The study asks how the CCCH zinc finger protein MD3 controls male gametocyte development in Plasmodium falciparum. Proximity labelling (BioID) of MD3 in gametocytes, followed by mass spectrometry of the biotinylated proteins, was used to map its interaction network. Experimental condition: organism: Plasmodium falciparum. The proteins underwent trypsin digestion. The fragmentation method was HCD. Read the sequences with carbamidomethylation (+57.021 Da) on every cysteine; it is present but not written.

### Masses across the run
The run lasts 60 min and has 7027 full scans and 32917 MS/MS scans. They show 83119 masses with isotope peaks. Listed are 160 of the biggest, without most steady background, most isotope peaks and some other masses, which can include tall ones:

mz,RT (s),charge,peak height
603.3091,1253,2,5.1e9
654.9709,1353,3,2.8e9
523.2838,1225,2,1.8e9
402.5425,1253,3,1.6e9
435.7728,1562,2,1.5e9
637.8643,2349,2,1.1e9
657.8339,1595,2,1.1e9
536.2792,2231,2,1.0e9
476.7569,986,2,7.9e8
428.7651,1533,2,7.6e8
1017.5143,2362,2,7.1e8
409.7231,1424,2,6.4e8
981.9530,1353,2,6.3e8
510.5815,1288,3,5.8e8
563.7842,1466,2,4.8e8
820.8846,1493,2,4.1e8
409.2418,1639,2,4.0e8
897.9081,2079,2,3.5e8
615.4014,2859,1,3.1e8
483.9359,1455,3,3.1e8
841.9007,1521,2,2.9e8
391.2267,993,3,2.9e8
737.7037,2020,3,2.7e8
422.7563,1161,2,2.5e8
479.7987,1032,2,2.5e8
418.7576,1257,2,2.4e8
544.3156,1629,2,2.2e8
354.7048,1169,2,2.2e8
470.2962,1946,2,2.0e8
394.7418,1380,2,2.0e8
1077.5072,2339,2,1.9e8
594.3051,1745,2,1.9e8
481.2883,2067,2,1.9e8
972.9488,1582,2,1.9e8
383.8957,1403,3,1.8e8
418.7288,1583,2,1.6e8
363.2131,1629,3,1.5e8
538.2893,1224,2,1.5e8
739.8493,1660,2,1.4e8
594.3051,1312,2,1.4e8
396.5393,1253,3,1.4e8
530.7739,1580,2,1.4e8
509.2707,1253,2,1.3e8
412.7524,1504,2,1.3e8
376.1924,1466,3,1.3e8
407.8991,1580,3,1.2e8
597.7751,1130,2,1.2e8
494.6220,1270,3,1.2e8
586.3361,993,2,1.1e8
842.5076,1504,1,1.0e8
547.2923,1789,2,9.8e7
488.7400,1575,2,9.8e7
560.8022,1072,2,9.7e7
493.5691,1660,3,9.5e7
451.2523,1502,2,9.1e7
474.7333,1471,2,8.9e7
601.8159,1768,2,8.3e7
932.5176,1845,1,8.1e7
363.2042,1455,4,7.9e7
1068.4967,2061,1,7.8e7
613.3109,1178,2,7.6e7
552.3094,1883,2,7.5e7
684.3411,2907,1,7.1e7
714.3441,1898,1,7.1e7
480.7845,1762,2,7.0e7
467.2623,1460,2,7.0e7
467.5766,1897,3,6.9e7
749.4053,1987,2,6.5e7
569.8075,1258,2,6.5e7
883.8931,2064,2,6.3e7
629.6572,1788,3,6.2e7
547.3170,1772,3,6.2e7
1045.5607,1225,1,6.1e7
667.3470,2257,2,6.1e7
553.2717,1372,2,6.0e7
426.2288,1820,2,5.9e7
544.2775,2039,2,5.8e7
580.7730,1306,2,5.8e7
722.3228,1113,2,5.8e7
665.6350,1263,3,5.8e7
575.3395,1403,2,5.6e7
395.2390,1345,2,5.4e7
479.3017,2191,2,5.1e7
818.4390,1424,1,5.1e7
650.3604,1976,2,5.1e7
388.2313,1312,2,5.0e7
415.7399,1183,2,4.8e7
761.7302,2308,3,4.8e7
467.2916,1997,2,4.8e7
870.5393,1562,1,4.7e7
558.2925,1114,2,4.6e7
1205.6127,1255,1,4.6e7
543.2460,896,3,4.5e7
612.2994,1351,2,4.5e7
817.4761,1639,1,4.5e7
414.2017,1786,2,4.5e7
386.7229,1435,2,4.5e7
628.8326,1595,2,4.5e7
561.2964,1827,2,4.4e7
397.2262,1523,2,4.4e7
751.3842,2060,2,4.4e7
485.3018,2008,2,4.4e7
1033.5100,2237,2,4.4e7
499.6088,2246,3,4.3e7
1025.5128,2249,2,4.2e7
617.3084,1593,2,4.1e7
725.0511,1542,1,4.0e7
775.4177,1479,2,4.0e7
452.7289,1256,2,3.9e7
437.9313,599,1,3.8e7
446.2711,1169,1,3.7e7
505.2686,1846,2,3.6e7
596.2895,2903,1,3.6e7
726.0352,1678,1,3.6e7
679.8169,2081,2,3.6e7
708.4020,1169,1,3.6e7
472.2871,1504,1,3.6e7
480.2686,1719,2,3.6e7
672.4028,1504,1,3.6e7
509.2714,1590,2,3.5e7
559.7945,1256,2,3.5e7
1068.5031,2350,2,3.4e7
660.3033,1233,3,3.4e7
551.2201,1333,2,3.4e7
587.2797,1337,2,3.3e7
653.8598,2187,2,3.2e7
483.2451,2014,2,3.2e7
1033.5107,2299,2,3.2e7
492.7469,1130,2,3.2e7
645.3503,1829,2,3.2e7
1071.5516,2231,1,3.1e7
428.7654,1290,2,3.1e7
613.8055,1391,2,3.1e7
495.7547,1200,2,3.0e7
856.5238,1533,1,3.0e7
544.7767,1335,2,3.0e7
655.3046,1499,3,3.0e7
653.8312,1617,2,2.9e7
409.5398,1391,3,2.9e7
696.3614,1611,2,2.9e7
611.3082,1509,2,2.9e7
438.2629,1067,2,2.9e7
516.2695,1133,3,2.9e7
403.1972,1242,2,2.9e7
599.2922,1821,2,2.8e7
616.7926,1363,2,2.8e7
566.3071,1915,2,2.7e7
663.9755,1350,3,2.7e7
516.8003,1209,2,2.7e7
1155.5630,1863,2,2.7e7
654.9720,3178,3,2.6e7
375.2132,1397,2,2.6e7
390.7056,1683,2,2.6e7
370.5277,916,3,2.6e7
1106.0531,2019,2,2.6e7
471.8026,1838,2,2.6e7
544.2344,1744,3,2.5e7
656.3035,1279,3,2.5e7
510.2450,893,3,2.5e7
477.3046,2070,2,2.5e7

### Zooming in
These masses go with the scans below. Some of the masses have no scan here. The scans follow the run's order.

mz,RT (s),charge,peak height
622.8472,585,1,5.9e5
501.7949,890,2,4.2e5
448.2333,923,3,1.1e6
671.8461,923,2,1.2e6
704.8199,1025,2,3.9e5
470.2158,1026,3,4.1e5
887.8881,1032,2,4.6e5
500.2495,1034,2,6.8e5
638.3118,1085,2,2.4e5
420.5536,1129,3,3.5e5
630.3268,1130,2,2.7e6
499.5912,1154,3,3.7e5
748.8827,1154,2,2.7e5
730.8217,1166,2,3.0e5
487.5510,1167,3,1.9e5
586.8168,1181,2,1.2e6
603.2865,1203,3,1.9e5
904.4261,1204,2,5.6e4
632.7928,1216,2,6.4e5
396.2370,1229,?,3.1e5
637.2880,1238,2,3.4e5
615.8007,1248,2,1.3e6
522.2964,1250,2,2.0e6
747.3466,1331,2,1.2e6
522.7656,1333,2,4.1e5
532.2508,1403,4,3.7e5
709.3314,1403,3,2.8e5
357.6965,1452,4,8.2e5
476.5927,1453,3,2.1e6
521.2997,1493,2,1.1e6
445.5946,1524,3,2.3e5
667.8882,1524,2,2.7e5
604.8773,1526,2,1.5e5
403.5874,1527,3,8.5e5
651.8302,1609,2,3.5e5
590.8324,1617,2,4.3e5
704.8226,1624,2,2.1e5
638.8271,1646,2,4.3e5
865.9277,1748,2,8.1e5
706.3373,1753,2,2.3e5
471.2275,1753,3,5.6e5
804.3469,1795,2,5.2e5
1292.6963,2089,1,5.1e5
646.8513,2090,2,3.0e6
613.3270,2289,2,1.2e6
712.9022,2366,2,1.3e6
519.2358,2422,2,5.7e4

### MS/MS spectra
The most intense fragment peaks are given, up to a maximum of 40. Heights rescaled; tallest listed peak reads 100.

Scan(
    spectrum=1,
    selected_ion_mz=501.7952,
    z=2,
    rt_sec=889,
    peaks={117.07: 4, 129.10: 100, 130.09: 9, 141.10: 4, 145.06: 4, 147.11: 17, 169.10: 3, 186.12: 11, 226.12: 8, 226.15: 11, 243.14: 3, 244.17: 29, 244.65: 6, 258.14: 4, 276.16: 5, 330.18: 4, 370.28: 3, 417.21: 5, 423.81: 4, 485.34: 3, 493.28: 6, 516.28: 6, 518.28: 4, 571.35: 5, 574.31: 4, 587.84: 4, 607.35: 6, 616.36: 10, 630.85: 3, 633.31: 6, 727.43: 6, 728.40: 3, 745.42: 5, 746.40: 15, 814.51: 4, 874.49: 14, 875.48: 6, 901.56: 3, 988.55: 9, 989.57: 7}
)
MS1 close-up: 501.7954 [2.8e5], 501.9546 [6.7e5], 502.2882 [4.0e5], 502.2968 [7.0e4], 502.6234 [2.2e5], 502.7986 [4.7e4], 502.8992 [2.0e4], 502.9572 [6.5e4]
Match: KKIDLEEK (prob. 0.99)
Annotated peaks:
mz,ion
129.10,y1-18
130.09,y1-17
147.11,y1
258.14,y2-18
276.16,y2
370.28,b3
493.28,parent-17^2
518.28,y4
633.31,y5
727.43,b6
746.40,y6
874.49,y7

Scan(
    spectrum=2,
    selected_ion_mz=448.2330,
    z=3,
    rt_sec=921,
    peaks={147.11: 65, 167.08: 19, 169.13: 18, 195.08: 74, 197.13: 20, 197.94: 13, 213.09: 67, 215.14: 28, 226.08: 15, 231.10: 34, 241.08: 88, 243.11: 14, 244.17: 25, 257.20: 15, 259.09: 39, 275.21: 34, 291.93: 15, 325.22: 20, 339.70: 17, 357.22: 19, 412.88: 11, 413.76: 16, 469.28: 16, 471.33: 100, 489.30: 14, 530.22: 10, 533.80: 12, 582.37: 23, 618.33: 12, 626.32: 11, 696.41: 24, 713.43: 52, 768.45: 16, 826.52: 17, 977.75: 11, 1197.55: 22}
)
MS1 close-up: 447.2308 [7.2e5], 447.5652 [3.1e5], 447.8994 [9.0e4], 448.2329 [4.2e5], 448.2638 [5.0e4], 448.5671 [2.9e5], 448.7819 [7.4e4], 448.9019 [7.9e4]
Match: EEEEINQPVKK (prob. 0.99)
Annotated peaks:
mz,ion
147.11,y1
169.13,int PV-28
197.13,int PV
231.10,a2
241.08,b2-18
243.11,int NQ
257.20,y2-18
259.09,b2
275.21,y2
325.22,int PVK
357.22,y6^2
413.76,y7^2
469.28,y8-18^2
471.33,y4
533.80,y9-18^2
582.37,y5-17
696.41,y6-17
713.43,y6
826.52,y7

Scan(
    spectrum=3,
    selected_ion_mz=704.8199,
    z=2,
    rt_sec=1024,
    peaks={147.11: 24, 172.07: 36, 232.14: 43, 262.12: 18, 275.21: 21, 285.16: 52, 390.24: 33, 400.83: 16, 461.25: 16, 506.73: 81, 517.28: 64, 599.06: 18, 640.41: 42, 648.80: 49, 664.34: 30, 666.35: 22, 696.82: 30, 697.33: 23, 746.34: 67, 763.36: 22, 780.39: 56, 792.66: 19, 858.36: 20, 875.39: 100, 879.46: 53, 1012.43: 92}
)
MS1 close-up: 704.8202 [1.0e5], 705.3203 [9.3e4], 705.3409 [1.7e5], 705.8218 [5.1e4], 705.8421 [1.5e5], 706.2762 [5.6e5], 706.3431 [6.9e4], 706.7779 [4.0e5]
Match: GNDNEVNFEDKK (prob. 0.99)
Annotated peaks:
mz,ion
147.11,y1
172.07,b2
275.21,y2
390.24,y3
666.35,y5
763.36,y6-17
780.39,y6
879.46,y7
Likely co-fragmented peptide: IGNIHENDGVEGR/2 at m/z 705.34, with y2 232.14, b3 285.16, y5 517.28, b6 664.34, y7 746.34

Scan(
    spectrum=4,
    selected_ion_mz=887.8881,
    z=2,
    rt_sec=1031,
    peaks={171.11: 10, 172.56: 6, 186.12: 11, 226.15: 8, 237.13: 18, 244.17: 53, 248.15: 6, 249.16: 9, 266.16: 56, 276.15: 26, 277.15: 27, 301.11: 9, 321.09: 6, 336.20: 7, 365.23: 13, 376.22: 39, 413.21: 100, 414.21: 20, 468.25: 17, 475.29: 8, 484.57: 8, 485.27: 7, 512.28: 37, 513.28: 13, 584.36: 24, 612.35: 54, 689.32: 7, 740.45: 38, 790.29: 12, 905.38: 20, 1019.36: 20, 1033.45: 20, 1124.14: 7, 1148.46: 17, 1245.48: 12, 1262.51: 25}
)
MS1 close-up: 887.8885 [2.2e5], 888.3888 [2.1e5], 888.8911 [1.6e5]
Match: LGENVNDGASENSEDPK (prob. 0.90)
Annotated peaks:
mz,ion
171.11,b2
226.15,y2-18
244.17,y2
301.11,int GEN
485.27,a5
513.28,b5
689.32,y6
905.38,y8
1033.45,y10
1148.46,y11
1245.48,y12-17
1262.51,y12

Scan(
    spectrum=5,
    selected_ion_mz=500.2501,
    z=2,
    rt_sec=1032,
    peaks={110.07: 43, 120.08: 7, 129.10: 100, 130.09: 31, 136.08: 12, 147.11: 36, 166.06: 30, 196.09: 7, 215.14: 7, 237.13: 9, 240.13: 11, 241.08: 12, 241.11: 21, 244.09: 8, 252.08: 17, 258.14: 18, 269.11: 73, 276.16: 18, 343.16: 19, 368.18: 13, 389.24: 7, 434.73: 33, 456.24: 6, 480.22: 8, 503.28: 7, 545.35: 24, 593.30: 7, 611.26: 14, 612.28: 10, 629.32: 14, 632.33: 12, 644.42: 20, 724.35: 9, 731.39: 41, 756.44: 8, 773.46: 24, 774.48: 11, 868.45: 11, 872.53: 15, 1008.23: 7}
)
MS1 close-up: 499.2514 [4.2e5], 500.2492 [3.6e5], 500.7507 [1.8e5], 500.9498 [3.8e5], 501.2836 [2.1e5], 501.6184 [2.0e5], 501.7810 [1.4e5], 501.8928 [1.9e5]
Match: MHVENIEK (prob. 0.99)
Annotated peaks:
mz,ion
110.07,immonium H
129.10,y1-18
130.09,y1-17
147.11,y1
237.13,int HV
241.11,a2
244.09,int EN
258.14,y2-18
269.11,b2
276.16,y2
343.16,int VEN
368.18,b3
389.24,y3
434.73,y7^2
480.22,int HVEN
503.28,y4
611.26,b5
632.33,y5
724.35,b6
731.39,y6
868.45,y7

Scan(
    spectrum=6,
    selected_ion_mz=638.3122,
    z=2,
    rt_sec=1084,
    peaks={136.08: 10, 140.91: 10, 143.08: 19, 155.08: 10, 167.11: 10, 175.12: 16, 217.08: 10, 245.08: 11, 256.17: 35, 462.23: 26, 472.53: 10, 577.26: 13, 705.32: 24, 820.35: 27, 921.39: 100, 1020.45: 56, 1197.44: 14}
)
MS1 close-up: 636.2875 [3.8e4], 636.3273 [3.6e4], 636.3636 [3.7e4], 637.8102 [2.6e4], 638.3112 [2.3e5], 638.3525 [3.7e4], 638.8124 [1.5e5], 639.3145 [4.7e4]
Match: AAIVTDQDTGER (prob. 0.99)
Annotated peaks:
mz,ion
143.08,b2
175.12,y1
217.08,int TD
256.17,b3
462.23,y4
577.26,y5
705.32,y6
820.35,y7
921.39,y8
1020.45,y9

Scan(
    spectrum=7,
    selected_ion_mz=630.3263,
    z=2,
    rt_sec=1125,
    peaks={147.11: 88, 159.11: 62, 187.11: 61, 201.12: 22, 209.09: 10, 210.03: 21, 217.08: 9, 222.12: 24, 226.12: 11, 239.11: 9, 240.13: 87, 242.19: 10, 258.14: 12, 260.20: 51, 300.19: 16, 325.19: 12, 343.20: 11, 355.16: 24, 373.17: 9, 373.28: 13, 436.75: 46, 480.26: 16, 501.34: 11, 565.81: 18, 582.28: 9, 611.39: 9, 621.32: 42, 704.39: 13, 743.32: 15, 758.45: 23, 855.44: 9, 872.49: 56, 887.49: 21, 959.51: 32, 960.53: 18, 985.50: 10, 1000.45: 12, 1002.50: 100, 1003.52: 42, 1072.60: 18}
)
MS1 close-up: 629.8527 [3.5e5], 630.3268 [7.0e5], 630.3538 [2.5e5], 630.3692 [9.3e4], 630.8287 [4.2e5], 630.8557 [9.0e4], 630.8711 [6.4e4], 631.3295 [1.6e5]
Match: EKDEEQQILK (prob. 0.99)
Annotated peaks:
mz,ion
147.11,y1
240.13,b2-18
242.19,y2-18
258.14,b2
260.20,y2
355.16,b3-18
373.17,b3
373.28,y3
501.34,y4
565.81,y9^2
621.32,parent-18^2
758.45,y6
887.49,y7
985.50,y8-17
1000.45,b8
1002.50,y8

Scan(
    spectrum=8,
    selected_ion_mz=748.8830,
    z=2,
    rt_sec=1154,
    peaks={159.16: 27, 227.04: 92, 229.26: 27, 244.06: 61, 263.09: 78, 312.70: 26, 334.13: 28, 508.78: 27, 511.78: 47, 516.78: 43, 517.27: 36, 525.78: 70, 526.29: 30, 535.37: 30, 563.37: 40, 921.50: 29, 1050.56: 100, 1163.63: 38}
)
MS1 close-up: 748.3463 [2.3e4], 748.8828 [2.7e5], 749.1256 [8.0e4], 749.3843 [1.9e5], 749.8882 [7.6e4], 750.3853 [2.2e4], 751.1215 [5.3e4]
Match: KVVVHQETEIADE (prob. 0.85) / none of these (prob. 0.15)
Annotated peaks:
mz,ion
263.09,y2
334.13,y3
516.78,b9-18^2
517.27,b9-17^2
525.78,b9^2
535.37,a5
563.37,b5
921.50,b8
1050.56,b9
1163.63,b10

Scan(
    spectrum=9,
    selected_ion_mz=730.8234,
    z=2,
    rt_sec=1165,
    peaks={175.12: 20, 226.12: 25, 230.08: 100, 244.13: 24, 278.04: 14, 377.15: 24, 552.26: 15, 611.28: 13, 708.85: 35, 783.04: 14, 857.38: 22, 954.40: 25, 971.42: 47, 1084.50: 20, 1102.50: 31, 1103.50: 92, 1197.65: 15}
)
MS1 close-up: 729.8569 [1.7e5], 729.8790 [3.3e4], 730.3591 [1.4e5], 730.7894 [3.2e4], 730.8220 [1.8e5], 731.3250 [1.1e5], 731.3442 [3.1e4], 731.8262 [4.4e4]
Match: DNFLNDQSNEHK (prob. 0.90)
Annotated peaks:
mz,ion
230.08,b2
377.15,b3
857.38,y7
954.40,y8-17
971.42,y8
1084.50,y9

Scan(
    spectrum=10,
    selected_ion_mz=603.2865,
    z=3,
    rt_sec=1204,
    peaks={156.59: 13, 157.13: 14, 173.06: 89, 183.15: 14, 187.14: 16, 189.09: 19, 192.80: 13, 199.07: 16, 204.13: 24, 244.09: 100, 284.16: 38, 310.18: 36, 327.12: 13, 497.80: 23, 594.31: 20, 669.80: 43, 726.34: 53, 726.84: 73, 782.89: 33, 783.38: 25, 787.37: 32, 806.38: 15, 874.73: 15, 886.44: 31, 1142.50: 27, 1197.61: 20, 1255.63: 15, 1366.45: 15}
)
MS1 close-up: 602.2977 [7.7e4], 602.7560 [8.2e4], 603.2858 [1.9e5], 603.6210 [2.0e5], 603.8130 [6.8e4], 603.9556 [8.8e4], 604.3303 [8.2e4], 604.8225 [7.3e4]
Match: DGAIINNRPSSDEEYK (prob. 0.90)
Annotated peaks:
mz,ion
173.06,b2
244.09,b3
310.18,y2
669.80,y11^2
726.34,y12^2
726.84,y12^2 M+1
782.89,y13^2

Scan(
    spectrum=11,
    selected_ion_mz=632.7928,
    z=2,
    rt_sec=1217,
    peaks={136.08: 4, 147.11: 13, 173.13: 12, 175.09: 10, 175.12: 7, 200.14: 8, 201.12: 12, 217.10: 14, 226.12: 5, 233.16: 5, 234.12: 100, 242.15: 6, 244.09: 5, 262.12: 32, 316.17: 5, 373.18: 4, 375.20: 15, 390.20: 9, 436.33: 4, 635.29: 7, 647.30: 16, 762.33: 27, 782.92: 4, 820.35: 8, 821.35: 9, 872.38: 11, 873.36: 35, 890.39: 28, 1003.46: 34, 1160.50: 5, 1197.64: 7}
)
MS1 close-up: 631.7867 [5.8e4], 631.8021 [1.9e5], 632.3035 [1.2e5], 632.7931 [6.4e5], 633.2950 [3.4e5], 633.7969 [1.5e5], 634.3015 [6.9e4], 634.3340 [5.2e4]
Match: NFIQDEQQDK (prob. 0.99)
Annotated peaks:
mz,ion
147.11,y1
234.12,a2
242.15,int IQ
244.09,int QD
262.12,b2
375.20,b3
390.20,y3
647.30,y5
762.33,y6
872.38,y7-18
873.36,y7-17
890.39,y7

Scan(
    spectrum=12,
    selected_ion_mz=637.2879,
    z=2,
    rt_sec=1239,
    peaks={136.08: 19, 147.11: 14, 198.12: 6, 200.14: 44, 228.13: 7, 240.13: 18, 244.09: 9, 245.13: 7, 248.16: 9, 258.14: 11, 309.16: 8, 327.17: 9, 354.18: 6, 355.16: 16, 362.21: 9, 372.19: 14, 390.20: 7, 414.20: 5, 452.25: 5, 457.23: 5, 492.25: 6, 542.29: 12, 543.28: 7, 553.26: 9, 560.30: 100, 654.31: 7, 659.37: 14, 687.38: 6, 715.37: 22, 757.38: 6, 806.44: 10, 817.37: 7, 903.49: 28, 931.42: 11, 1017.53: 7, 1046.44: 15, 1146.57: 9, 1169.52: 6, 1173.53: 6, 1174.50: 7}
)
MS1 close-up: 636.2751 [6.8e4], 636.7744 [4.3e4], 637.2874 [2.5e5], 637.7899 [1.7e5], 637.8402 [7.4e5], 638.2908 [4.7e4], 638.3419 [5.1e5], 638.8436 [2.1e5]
Match: NLDNYTYNEK (prob. 0.99)
Annotated peaks:
mz,ion
136.08,immonium Y
147.11,y1
200.14,a2
228.13,b2
258.14,y2-18
372.19,y3-18
390.20,y3
553.26,y4
654.31,y5
817.37,y6
931.42,y7
1046.44,y8
Likely co-fragmented peptide: KENPFVPTNTK/2 at m/z 637.84, with y2 248.16, y3 362.21, y5 560.30, y6 659.37, y7 806.44, y8 903.49, y10 1146.57

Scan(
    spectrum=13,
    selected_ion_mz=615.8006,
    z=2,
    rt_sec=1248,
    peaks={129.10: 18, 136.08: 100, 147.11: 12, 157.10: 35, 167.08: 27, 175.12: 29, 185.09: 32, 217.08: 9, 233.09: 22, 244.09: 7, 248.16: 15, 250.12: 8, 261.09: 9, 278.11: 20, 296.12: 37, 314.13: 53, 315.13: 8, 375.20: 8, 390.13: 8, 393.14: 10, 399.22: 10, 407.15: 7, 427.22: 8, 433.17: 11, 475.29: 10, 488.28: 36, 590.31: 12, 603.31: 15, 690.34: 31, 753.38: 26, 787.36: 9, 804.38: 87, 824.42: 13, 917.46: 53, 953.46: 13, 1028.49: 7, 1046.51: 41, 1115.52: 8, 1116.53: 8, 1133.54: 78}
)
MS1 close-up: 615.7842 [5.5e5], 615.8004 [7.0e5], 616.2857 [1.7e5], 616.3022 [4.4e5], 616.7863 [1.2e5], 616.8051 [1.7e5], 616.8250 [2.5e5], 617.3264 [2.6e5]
Match: PSEINSDIAER (prob. 0.99)
Annotated peaks:
mz,ion
157.10,a2
167.08,b2-18
175.12,y1
185.09,b2
217.08,int SE
296.12,b3-18
314.13,b3
375.20,y3
399.22,a4
427.22,b4
488.28,y4
603.31,y5
690.34,y6
787.36,y7-17
804.38,y7
917.46,y8
1046.51,y9
1115.52,y10-18
1116.53,y10-18 M+1
1133.54,y10

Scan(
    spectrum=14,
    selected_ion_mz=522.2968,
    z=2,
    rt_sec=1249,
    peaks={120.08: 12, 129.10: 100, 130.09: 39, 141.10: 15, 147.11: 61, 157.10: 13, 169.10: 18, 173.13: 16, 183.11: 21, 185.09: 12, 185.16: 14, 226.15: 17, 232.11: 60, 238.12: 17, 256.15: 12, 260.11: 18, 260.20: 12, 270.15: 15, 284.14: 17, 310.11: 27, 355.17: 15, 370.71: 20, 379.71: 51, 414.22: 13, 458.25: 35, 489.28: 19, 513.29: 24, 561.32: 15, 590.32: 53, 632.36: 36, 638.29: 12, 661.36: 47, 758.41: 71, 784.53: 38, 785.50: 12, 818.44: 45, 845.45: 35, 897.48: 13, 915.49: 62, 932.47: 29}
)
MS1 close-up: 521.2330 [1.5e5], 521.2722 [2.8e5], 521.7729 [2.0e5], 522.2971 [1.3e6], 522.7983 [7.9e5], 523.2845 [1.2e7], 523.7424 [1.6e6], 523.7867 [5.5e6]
Match: KPWAAETIK (prob. 0.99)
Annotated peaks:
mz,ion
129.10,y1-18
130.09,y1-17
147.11,y1
226.15,b2
260.20,y2
355.17,int PWA
458.25,y8^2
513.29,parent-18^2
561.32,y5
632.36,y6
818.44,y7
897.48,b8
915.49,y8
Likely co-fragmented peptide: LSSPATLNSR/2 at m/z 523.28, with y4 489.28, y5 590.32, y6 661.36, y7 758.41, y8 845.45, y9 932.47

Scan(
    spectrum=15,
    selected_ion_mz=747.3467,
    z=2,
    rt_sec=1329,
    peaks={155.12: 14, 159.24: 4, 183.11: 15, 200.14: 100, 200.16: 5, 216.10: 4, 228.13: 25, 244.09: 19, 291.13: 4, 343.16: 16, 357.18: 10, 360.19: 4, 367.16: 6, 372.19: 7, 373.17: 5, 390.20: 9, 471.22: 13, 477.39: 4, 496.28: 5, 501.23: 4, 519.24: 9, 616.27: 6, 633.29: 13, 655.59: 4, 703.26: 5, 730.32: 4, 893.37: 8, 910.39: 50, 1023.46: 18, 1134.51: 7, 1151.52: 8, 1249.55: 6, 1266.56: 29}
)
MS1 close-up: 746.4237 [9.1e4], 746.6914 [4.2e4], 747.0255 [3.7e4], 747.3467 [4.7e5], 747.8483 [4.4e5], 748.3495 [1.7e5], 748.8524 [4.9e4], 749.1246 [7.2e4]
Match: NIDQIYNNEQDK (prob. 0.99)
Annotated peaks:
mz,ion
200.14,a2
216.10,int DQ-28
228.13,b2
244.09,int DQ
343.16,b3
357.18,int IDQ
372.19,y3-18
373.17,y3-17
390.20,y3
471.22,b4
501.23,y4-18
519.24,y4
633.29,y5
893.37,y7-17
910.39,y7
1023.46,y8
1134.51,y9-17
1151.52,y9
1249.55,y10-17
1266.56,y10

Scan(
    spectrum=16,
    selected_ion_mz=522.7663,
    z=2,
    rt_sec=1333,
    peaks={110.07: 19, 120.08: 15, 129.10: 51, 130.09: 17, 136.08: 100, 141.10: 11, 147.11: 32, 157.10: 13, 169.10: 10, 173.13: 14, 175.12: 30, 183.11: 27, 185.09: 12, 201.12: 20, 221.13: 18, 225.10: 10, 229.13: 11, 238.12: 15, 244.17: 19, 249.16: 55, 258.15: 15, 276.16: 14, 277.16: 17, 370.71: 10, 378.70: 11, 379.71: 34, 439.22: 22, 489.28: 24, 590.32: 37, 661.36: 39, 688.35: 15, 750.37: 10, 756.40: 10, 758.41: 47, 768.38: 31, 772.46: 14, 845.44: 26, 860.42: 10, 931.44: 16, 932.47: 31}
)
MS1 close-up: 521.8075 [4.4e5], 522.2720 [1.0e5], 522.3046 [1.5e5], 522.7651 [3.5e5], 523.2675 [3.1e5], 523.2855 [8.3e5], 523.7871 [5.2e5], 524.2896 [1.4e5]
Match: LYETVYEK (prob. 0.99)
Annotated peaks:
mz,ion
129.10,y1-18
130.09,y1-17
136.08,immonium Y
147.11,y1
249.16,a2
258.15,y2-18
276.16,y2
277.16,b2
439.22,y3
750.37,y6-18
768.38,y6
931.44,y7
Likely co-fragmented peptide: LSSPATLNSR/2 at m/z 523.29, with y1 175.12, b2 201.12, y4 489.28, y5 590.32, y6 661.36, y7 758.41, y8 845.44

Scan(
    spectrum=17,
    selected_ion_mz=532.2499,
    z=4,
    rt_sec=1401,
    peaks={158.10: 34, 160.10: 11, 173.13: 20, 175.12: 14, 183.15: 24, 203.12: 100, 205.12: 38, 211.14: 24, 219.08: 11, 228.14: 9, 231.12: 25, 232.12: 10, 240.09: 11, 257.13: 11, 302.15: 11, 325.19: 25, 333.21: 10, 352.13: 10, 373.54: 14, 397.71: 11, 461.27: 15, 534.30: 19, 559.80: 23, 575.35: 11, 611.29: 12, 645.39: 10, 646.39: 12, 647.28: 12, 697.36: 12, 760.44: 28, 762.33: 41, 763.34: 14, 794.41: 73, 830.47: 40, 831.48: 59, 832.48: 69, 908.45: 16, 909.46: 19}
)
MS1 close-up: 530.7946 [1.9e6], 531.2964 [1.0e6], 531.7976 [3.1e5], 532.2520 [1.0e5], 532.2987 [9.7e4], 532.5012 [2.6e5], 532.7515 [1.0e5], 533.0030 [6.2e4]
Match: KDTSTNDMDPLNPYGSSKR (prob. 0.90)
Annotated peaks:
mz,ion
175.12,y1
325.19,int PLN
373.54,y10^3
397.71,y7^2
534.30,y5
559.80,y10^2
697.36,y6
762.33,b7
794.41,y7
908.45,y8
Likely co-fragmented peptide: MVANAIQSVK/2 at m/z 530.79, with b2 231.12, b3 302.15, y3 333.21, y4 461.27, y6 645.39, y8 830.47

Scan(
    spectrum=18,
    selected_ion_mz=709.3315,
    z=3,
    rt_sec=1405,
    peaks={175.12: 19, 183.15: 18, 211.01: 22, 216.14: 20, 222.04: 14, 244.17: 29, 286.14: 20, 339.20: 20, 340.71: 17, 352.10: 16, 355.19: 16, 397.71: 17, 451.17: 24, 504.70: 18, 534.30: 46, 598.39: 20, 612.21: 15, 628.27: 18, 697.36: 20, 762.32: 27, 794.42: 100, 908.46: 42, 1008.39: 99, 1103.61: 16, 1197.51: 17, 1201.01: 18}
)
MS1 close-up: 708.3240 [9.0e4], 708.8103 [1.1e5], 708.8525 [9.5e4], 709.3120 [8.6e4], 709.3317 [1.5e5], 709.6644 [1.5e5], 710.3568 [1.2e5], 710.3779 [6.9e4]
The same neutral mass as scan 17, at another charge and at about the same time. Shared peaks include scan 17's b7, y1, y5, y6, y7, y7^2 and y8.
Match: KDTSTNDMDPLNPYGSSKR (prob. 0.90)
Annotated peaks:
mz,ion
175.12,y1
216.14,a2
397.71,y7^2
504.70,b9^2
534.30,y5
697.36,y6
762.32,b7
794.42,y7
908.46,y8
1008.39,b9

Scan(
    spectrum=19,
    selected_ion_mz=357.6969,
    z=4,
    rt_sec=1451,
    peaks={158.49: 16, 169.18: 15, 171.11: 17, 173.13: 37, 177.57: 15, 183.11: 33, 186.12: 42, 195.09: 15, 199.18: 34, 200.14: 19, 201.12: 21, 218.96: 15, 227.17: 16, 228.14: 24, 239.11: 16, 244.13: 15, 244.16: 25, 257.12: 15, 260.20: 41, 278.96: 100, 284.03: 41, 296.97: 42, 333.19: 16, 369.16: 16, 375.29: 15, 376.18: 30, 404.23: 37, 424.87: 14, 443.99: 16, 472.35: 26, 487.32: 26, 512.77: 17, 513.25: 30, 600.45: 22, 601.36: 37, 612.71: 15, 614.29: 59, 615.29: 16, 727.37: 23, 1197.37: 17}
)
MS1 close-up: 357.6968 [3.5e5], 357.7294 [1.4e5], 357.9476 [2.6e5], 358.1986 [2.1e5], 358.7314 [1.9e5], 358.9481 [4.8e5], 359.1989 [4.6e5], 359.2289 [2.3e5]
Match: AGKFPSLITHNDK (prob. 0.90)
Annotated peaks:
mz,ion
244.13,y2-18
257.12,y4^2
333.19,int GKF
376.18,y3
404.23,b4
512.77,y9^2
513.25,y4
614.29,y5
727.37,y6

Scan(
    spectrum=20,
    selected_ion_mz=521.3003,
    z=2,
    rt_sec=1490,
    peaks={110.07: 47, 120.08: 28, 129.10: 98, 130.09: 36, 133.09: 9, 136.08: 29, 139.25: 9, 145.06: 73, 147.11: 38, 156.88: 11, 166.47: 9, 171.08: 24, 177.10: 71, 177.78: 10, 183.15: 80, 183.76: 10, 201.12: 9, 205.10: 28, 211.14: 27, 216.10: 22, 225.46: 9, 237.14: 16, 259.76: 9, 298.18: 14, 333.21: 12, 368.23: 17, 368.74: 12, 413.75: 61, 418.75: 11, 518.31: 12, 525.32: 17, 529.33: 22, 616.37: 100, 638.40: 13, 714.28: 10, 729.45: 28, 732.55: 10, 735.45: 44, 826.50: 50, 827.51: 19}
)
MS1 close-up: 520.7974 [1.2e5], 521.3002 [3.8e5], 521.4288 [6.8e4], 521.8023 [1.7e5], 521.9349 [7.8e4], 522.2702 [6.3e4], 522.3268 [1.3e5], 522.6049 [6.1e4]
Match: SGAPISPVSVK (prob. 0.99)
Annotated peaks:
mz,ion
129.10,y1-18
130.09,y1-17
145.06,b2
147.11,y1
216.10,b3
298.18,int PIS
333.21,y3
413.75,y8^2
529.33,y5
616.37,y6
729.45,y7
826.50,y8

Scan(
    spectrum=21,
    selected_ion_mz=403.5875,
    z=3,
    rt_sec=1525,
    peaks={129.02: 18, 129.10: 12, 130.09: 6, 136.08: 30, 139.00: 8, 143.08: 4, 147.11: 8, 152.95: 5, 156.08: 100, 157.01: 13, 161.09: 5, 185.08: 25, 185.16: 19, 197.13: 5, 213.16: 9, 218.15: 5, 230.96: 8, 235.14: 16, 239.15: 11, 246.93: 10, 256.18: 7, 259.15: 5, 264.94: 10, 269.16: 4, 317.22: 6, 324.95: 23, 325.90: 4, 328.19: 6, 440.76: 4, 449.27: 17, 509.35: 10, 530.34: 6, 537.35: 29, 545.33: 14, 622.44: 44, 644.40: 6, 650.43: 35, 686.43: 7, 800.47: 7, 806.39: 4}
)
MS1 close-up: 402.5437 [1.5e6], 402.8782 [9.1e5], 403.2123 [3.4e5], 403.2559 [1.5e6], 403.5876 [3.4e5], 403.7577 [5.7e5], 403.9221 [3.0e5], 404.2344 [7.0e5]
Match: VLVPNGVIKNR (prob. 0.90)
Annotated peaks:
mz,ion
185.16,a2
213.16,b2
440.76,y8-17^2
449.27,y8^2
530.34,y4
686.43,y6
800.47,y7

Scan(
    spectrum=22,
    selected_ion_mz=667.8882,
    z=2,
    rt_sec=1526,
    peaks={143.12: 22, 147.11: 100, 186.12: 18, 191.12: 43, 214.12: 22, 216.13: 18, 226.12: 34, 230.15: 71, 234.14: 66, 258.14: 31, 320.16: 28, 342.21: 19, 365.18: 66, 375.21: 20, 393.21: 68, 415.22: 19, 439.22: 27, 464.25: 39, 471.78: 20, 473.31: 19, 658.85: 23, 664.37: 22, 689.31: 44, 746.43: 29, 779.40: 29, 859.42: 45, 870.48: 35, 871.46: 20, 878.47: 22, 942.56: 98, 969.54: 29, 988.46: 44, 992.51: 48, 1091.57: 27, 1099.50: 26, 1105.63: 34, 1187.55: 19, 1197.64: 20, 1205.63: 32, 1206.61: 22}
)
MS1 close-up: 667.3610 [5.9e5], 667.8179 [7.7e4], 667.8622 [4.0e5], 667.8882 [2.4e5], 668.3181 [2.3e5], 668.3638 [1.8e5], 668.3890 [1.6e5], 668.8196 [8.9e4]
Match: TKYPVSSVNVIK (prob. 0.90)
Annotated peaks:
mz,ion
147.11,y1
230.15,b2
375.21,b3-18
393.21,b3
471.78,y9^2
473.31,y4
746.43,y7
942.56,y9
1105.63,y10

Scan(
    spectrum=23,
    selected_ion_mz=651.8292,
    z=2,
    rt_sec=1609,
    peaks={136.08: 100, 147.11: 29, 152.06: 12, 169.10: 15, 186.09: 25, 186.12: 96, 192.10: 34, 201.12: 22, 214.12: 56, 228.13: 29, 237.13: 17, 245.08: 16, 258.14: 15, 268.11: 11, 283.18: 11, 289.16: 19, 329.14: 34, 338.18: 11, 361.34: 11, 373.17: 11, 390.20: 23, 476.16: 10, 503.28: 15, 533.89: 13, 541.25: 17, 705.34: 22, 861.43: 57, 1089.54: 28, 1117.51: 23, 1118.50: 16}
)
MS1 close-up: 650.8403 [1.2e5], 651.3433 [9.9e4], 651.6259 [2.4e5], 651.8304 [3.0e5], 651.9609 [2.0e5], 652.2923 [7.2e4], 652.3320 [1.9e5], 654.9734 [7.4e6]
Match: NVDIGVSDINEK (prob. 0.99)
Annotated peaks:
mz,ion
147.11,y1
186.12,a2
214.12,b2
228.13,int IN
258.14,y2-18
329.14,b3
373.17,y3-17
390.20,y3
503.28,y4
705.34,y6
861.43,y8
1089.54,y10

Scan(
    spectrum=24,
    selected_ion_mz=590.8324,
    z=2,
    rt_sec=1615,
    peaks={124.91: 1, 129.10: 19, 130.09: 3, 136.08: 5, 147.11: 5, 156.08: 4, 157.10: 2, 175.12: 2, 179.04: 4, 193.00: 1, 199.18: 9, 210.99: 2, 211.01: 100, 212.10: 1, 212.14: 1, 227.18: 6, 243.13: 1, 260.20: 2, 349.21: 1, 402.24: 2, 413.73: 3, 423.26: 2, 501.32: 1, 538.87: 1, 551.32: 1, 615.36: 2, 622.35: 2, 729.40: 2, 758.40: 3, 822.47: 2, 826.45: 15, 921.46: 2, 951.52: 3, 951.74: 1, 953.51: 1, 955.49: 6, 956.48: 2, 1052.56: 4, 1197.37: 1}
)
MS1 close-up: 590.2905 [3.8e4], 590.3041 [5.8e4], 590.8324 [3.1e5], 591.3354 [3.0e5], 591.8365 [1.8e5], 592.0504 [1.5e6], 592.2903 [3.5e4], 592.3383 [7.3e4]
Match: KTESLAQYLK (prob. 0.99)
Annotated peaks:
mz,ion
129.10,y1-18
130.09,y1-17
136.08,immonium Y
147.11,y1
212.14,b2-18
260.20,y2
423.26,y3
551.32,y4
622.35,y5
758.40,b7
822.47,y7
921.46,b8
951.52,y8
1052.56,y9

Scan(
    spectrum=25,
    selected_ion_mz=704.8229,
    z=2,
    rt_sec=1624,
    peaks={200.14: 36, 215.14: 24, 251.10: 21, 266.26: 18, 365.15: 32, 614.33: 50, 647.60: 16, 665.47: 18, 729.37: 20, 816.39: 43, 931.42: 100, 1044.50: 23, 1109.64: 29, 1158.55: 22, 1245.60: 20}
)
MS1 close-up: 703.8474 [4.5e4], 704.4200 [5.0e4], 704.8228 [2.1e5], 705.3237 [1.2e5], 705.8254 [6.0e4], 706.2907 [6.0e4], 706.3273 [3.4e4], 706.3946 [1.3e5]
Match: YSNIDSDIYYR (prob. 0.99)
Annotated peaks:
mz,ion
251.10,b2
365.15,b3
614.33,y4
729.37,y5
816.39,y6
931.42,y7
1044.50,y8
1158.55,y9
1245.60,y10

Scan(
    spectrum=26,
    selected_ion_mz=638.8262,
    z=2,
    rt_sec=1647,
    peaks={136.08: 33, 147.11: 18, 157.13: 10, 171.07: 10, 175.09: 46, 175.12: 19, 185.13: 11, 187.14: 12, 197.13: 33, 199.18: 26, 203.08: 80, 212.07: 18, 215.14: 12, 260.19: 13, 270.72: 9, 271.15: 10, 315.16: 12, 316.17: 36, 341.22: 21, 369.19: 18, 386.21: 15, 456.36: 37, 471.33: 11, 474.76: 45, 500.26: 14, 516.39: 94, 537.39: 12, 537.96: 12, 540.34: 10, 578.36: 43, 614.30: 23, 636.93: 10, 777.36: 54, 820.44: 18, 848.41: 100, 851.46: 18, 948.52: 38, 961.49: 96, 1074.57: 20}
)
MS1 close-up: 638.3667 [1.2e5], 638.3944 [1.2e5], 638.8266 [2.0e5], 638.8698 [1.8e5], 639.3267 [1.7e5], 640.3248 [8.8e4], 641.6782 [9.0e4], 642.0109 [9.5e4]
Match: AMILAYNNPNR (prob. 0.99)
Annotated peaks:
mz,ion
136.08,immonium Y
157.13,int LA-28
175.09,a2
175.12,y1
185.13,int LA
203.08,b2
316.17,b3
369.19,y3-17
386.21,y3
500.26,y4
614.30,y5
777.36,y6
848.41,y7
961.49,y8
1074.57,y9

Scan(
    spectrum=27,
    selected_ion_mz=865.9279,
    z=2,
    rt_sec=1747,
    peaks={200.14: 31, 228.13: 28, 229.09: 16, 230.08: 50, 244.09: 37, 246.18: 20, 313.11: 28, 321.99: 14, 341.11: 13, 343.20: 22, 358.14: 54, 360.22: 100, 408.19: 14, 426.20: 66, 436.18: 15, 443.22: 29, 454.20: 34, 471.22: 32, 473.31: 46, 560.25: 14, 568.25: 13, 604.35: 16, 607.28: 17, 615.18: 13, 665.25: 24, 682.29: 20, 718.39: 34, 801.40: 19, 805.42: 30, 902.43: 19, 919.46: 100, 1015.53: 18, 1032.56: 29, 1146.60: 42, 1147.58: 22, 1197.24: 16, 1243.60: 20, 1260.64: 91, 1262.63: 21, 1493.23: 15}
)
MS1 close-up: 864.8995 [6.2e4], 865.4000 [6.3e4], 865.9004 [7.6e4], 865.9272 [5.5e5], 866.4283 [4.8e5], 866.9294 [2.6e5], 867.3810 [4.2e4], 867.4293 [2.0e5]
Match: GADNINNINSNMINVK (prob. 0.99)
Annotated peaks:
mz,ion
200.14,int NI-28
228.13,int NI
229.09,int NN
230.08,int DN
244.09,b3
246.18,y2
341.11,b4-17
343.20,y3-17
358.14,b4
360.22,y3
443.22,a5
454.20,b5-17
471.22,b5
473.31,y4
604.35,y5
718.39,y6
805.42,y7
902.43,y8-17
919.46,y8
1015.53,y9-17
1032.56,y9
1146.60,y10
1243.60,y11-17
1260.64,y11

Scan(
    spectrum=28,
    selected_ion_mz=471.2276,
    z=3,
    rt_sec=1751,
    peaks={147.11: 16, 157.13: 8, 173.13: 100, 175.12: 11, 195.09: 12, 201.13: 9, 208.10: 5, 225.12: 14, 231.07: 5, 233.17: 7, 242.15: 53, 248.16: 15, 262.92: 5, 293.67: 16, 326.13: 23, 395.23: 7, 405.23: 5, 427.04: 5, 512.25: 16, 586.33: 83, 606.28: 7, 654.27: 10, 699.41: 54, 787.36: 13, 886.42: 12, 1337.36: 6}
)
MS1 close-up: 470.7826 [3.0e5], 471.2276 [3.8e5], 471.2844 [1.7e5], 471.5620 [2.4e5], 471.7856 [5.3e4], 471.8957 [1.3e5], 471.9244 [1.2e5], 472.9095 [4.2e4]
Match: SIMGHVNDYFTK (prob. 0.99)
Annotated peaks:
mz,ion
147.11,y1
173.13,a2
201.13,b2
248.16,y2
326.13,int MGH
395.23,y3
512.25,y8^2
606.28,y10^2
787.36,y6
886.42,y7

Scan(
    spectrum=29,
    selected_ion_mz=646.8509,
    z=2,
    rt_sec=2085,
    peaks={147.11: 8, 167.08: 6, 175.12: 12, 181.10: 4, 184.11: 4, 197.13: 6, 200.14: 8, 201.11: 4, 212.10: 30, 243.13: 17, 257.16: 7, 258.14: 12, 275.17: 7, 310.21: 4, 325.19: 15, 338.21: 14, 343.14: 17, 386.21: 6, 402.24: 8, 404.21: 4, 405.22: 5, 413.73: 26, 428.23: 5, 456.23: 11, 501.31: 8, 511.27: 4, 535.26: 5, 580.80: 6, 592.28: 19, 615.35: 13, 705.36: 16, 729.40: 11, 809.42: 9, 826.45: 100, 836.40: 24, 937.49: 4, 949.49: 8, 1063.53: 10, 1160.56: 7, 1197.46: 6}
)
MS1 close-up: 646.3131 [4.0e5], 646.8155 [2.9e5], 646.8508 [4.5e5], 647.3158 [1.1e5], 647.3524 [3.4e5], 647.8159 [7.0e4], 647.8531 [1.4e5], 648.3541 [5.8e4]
Match: (pyro)-QILEPNNVNLR (prob. 0.99)
Annotated peaks:
mz,ion
175.12,y1
184.11,int PN-28
197.13,a2
212.10,int PN
243.13,int LE
310.21,a3
338.21,b3
402.24,y3
405.22,y7-17^2
413.73,y7^2
501.31,y4
615.35,y5
729.40,y6
809.42,y7-17
826.45,y7
937.49,y8-18
Likely co-fragmented peptide: MPNIMIGMEQK/2 at m/z 646.31, with y1 147.11, y2 275.17, b3 343.14, y3 404.21, b4 456.23, y4 535.26, y5 592.28, y6 705.36, y7 836.40, y9 1063.53

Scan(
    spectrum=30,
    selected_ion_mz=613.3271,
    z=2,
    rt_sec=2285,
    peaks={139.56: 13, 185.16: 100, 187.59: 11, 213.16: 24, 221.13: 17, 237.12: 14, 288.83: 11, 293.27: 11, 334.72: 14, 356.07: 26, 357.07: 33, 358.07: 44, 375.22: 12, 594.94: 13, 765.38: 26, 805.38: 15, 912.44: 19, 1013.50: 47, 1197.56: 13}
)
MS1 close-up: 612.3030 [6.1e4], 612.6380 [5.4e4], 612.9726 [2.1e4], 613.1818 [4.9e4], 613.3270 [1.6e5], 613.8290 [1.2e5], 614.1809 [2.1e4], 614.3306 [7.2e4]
Match: IVTFNEFLDK (prob. 0.90)
Annotated peaks:
mz,ion
185.16,a2
213.16,b2
375.22,y3
765.38,y6
912.44,y7
1013.50,y8

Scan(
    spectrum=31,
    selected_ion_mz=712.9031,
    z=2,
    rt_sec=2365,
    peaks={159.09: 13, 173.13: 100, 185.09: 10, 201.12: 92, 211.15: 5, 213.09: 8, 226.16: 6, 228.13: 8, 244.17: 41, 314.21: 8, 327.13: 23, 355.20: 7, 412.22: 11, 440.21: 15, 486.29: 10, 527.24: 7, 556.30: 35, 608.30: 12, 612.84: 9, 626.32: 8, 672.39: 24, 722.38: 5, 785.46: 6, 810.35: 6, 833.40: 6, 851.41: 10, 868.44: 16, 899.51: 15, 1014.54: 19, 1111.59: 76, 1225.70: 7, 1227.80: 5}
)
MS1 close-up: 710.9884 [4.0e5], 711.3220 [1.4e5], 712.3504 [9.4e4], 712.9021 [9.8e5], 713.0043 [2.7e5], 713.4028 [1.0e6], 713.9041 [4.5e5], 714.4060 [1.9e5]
Match: SILPDNISVLEPK (prob. 0.99)
Annotated peaks:
mz,ion
173.13,a2
185.09,int PD-28
201.12,b2
211.15,int LP
213.09,int PD
226.16,y2-18
228.13,int NI
244.17,y2
314.21,b3
327.13,int PDN
355.20,y3-18
440.21,int LPDN
486.29,y4
556.30,y10^2
612.84,y11^2
672.39,y6
1014.54,y9
1111.59,y10

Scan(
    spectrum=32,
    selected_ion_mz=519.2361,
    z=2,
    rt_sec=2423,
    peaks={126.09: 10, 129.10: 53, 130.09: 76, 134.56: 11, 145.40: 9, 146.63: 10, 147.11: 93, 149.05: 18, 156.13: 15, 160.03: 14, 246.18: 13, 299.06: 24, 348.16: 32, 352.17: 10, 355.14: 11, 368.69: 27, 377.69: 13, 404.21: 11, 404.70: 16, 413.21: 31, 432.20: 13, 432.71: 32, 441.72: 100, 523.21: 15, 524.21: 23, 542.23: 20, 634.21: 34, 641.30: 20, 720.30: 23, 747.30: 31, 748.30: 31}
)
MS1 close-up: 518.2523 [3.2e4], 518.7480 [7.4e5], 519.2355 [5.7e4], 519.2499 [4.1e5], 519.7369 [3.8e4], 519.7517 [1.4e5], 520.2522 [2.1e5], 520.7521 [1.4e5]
Match: not identified

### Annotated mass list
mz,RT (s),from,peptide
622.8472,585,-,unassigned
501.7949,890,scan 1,KKIDLEEK
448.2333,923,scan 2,EEEEINQPVKK
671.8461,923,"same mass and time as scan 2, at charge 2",EEEEINQPVKK
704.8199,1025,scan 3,GNDNEVNFEDKK
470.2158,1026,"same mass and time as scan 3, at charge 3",GNDNEVNFEDKK
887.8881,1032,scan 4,LGENVNDGASENSEDPK
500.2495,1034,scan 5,MHVENIEK
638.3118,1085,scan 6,AAIVTDQDTGER
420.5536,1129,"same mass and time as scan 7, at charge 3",EKDEEQQILK
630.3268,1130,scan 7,EKDEEQQILK
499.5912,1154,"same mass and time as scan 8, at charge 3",KVVVHQETEIADE
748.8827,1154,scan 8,KVVVHQETEIADE
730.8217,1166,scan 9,DNFLNDQSNEHK
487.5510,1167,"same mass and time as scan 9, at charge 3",DNFLNDQSNEHK
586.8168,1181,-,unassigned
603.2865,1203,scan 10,DGAIINNRPSSDEEYK
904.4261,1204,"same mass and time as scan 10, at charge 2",DGAIINNRPSSDEEYK
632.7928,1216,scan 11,NFIQDEQQDK
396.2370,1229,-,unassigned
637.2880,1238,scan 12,NLDNYTYNEK
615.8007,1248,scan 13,PSEINSDIAER
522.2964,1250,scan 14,KPWAAETIK
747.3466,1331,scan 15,NIDQIYNNEQDK
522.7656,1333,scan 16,LYETVYEK
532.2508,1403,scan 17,KDTSTNDMDPLNPYGSSKR
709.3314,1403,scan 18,KDTSTNDMDPLNPYGSSKR
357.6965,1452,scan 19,AGKFPSLITHNDK
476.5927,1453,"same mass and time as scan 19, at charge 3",AGKFPSLITHNDK
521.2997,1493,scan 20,SGAPISPVSVK
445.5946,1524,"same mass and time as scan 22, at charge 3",TKYPVSSVNVIK
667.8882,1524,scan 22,TKYPVSSVNVIK
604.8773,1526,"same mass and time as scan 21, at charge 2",VLVPNGVIKNR
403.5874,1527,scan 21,VLVPNGVIKNR
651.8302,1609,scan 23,NVDIGVSDINEK
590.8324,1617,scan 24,KTESLAQYLK
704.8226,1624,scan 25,YSNIDSDIYYR
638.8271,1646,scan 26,AMILAYNNPNR
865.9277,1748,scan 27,GADNINNINSNMINVK
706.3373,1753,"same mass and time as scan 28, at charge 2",SIMGHVNDYFTK
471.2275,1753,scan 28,SIMGHVNDYFTK
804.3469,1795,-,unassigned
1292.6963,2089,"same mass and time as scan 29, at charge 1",(pyro)-QILEPNNVNLR
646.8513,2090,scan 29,(pyro)-QILEPNNVNLR
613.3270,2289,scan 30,IVTFNEFLDK
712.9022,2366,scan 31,SILPDNISVLEPK
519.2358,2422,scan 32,unassigned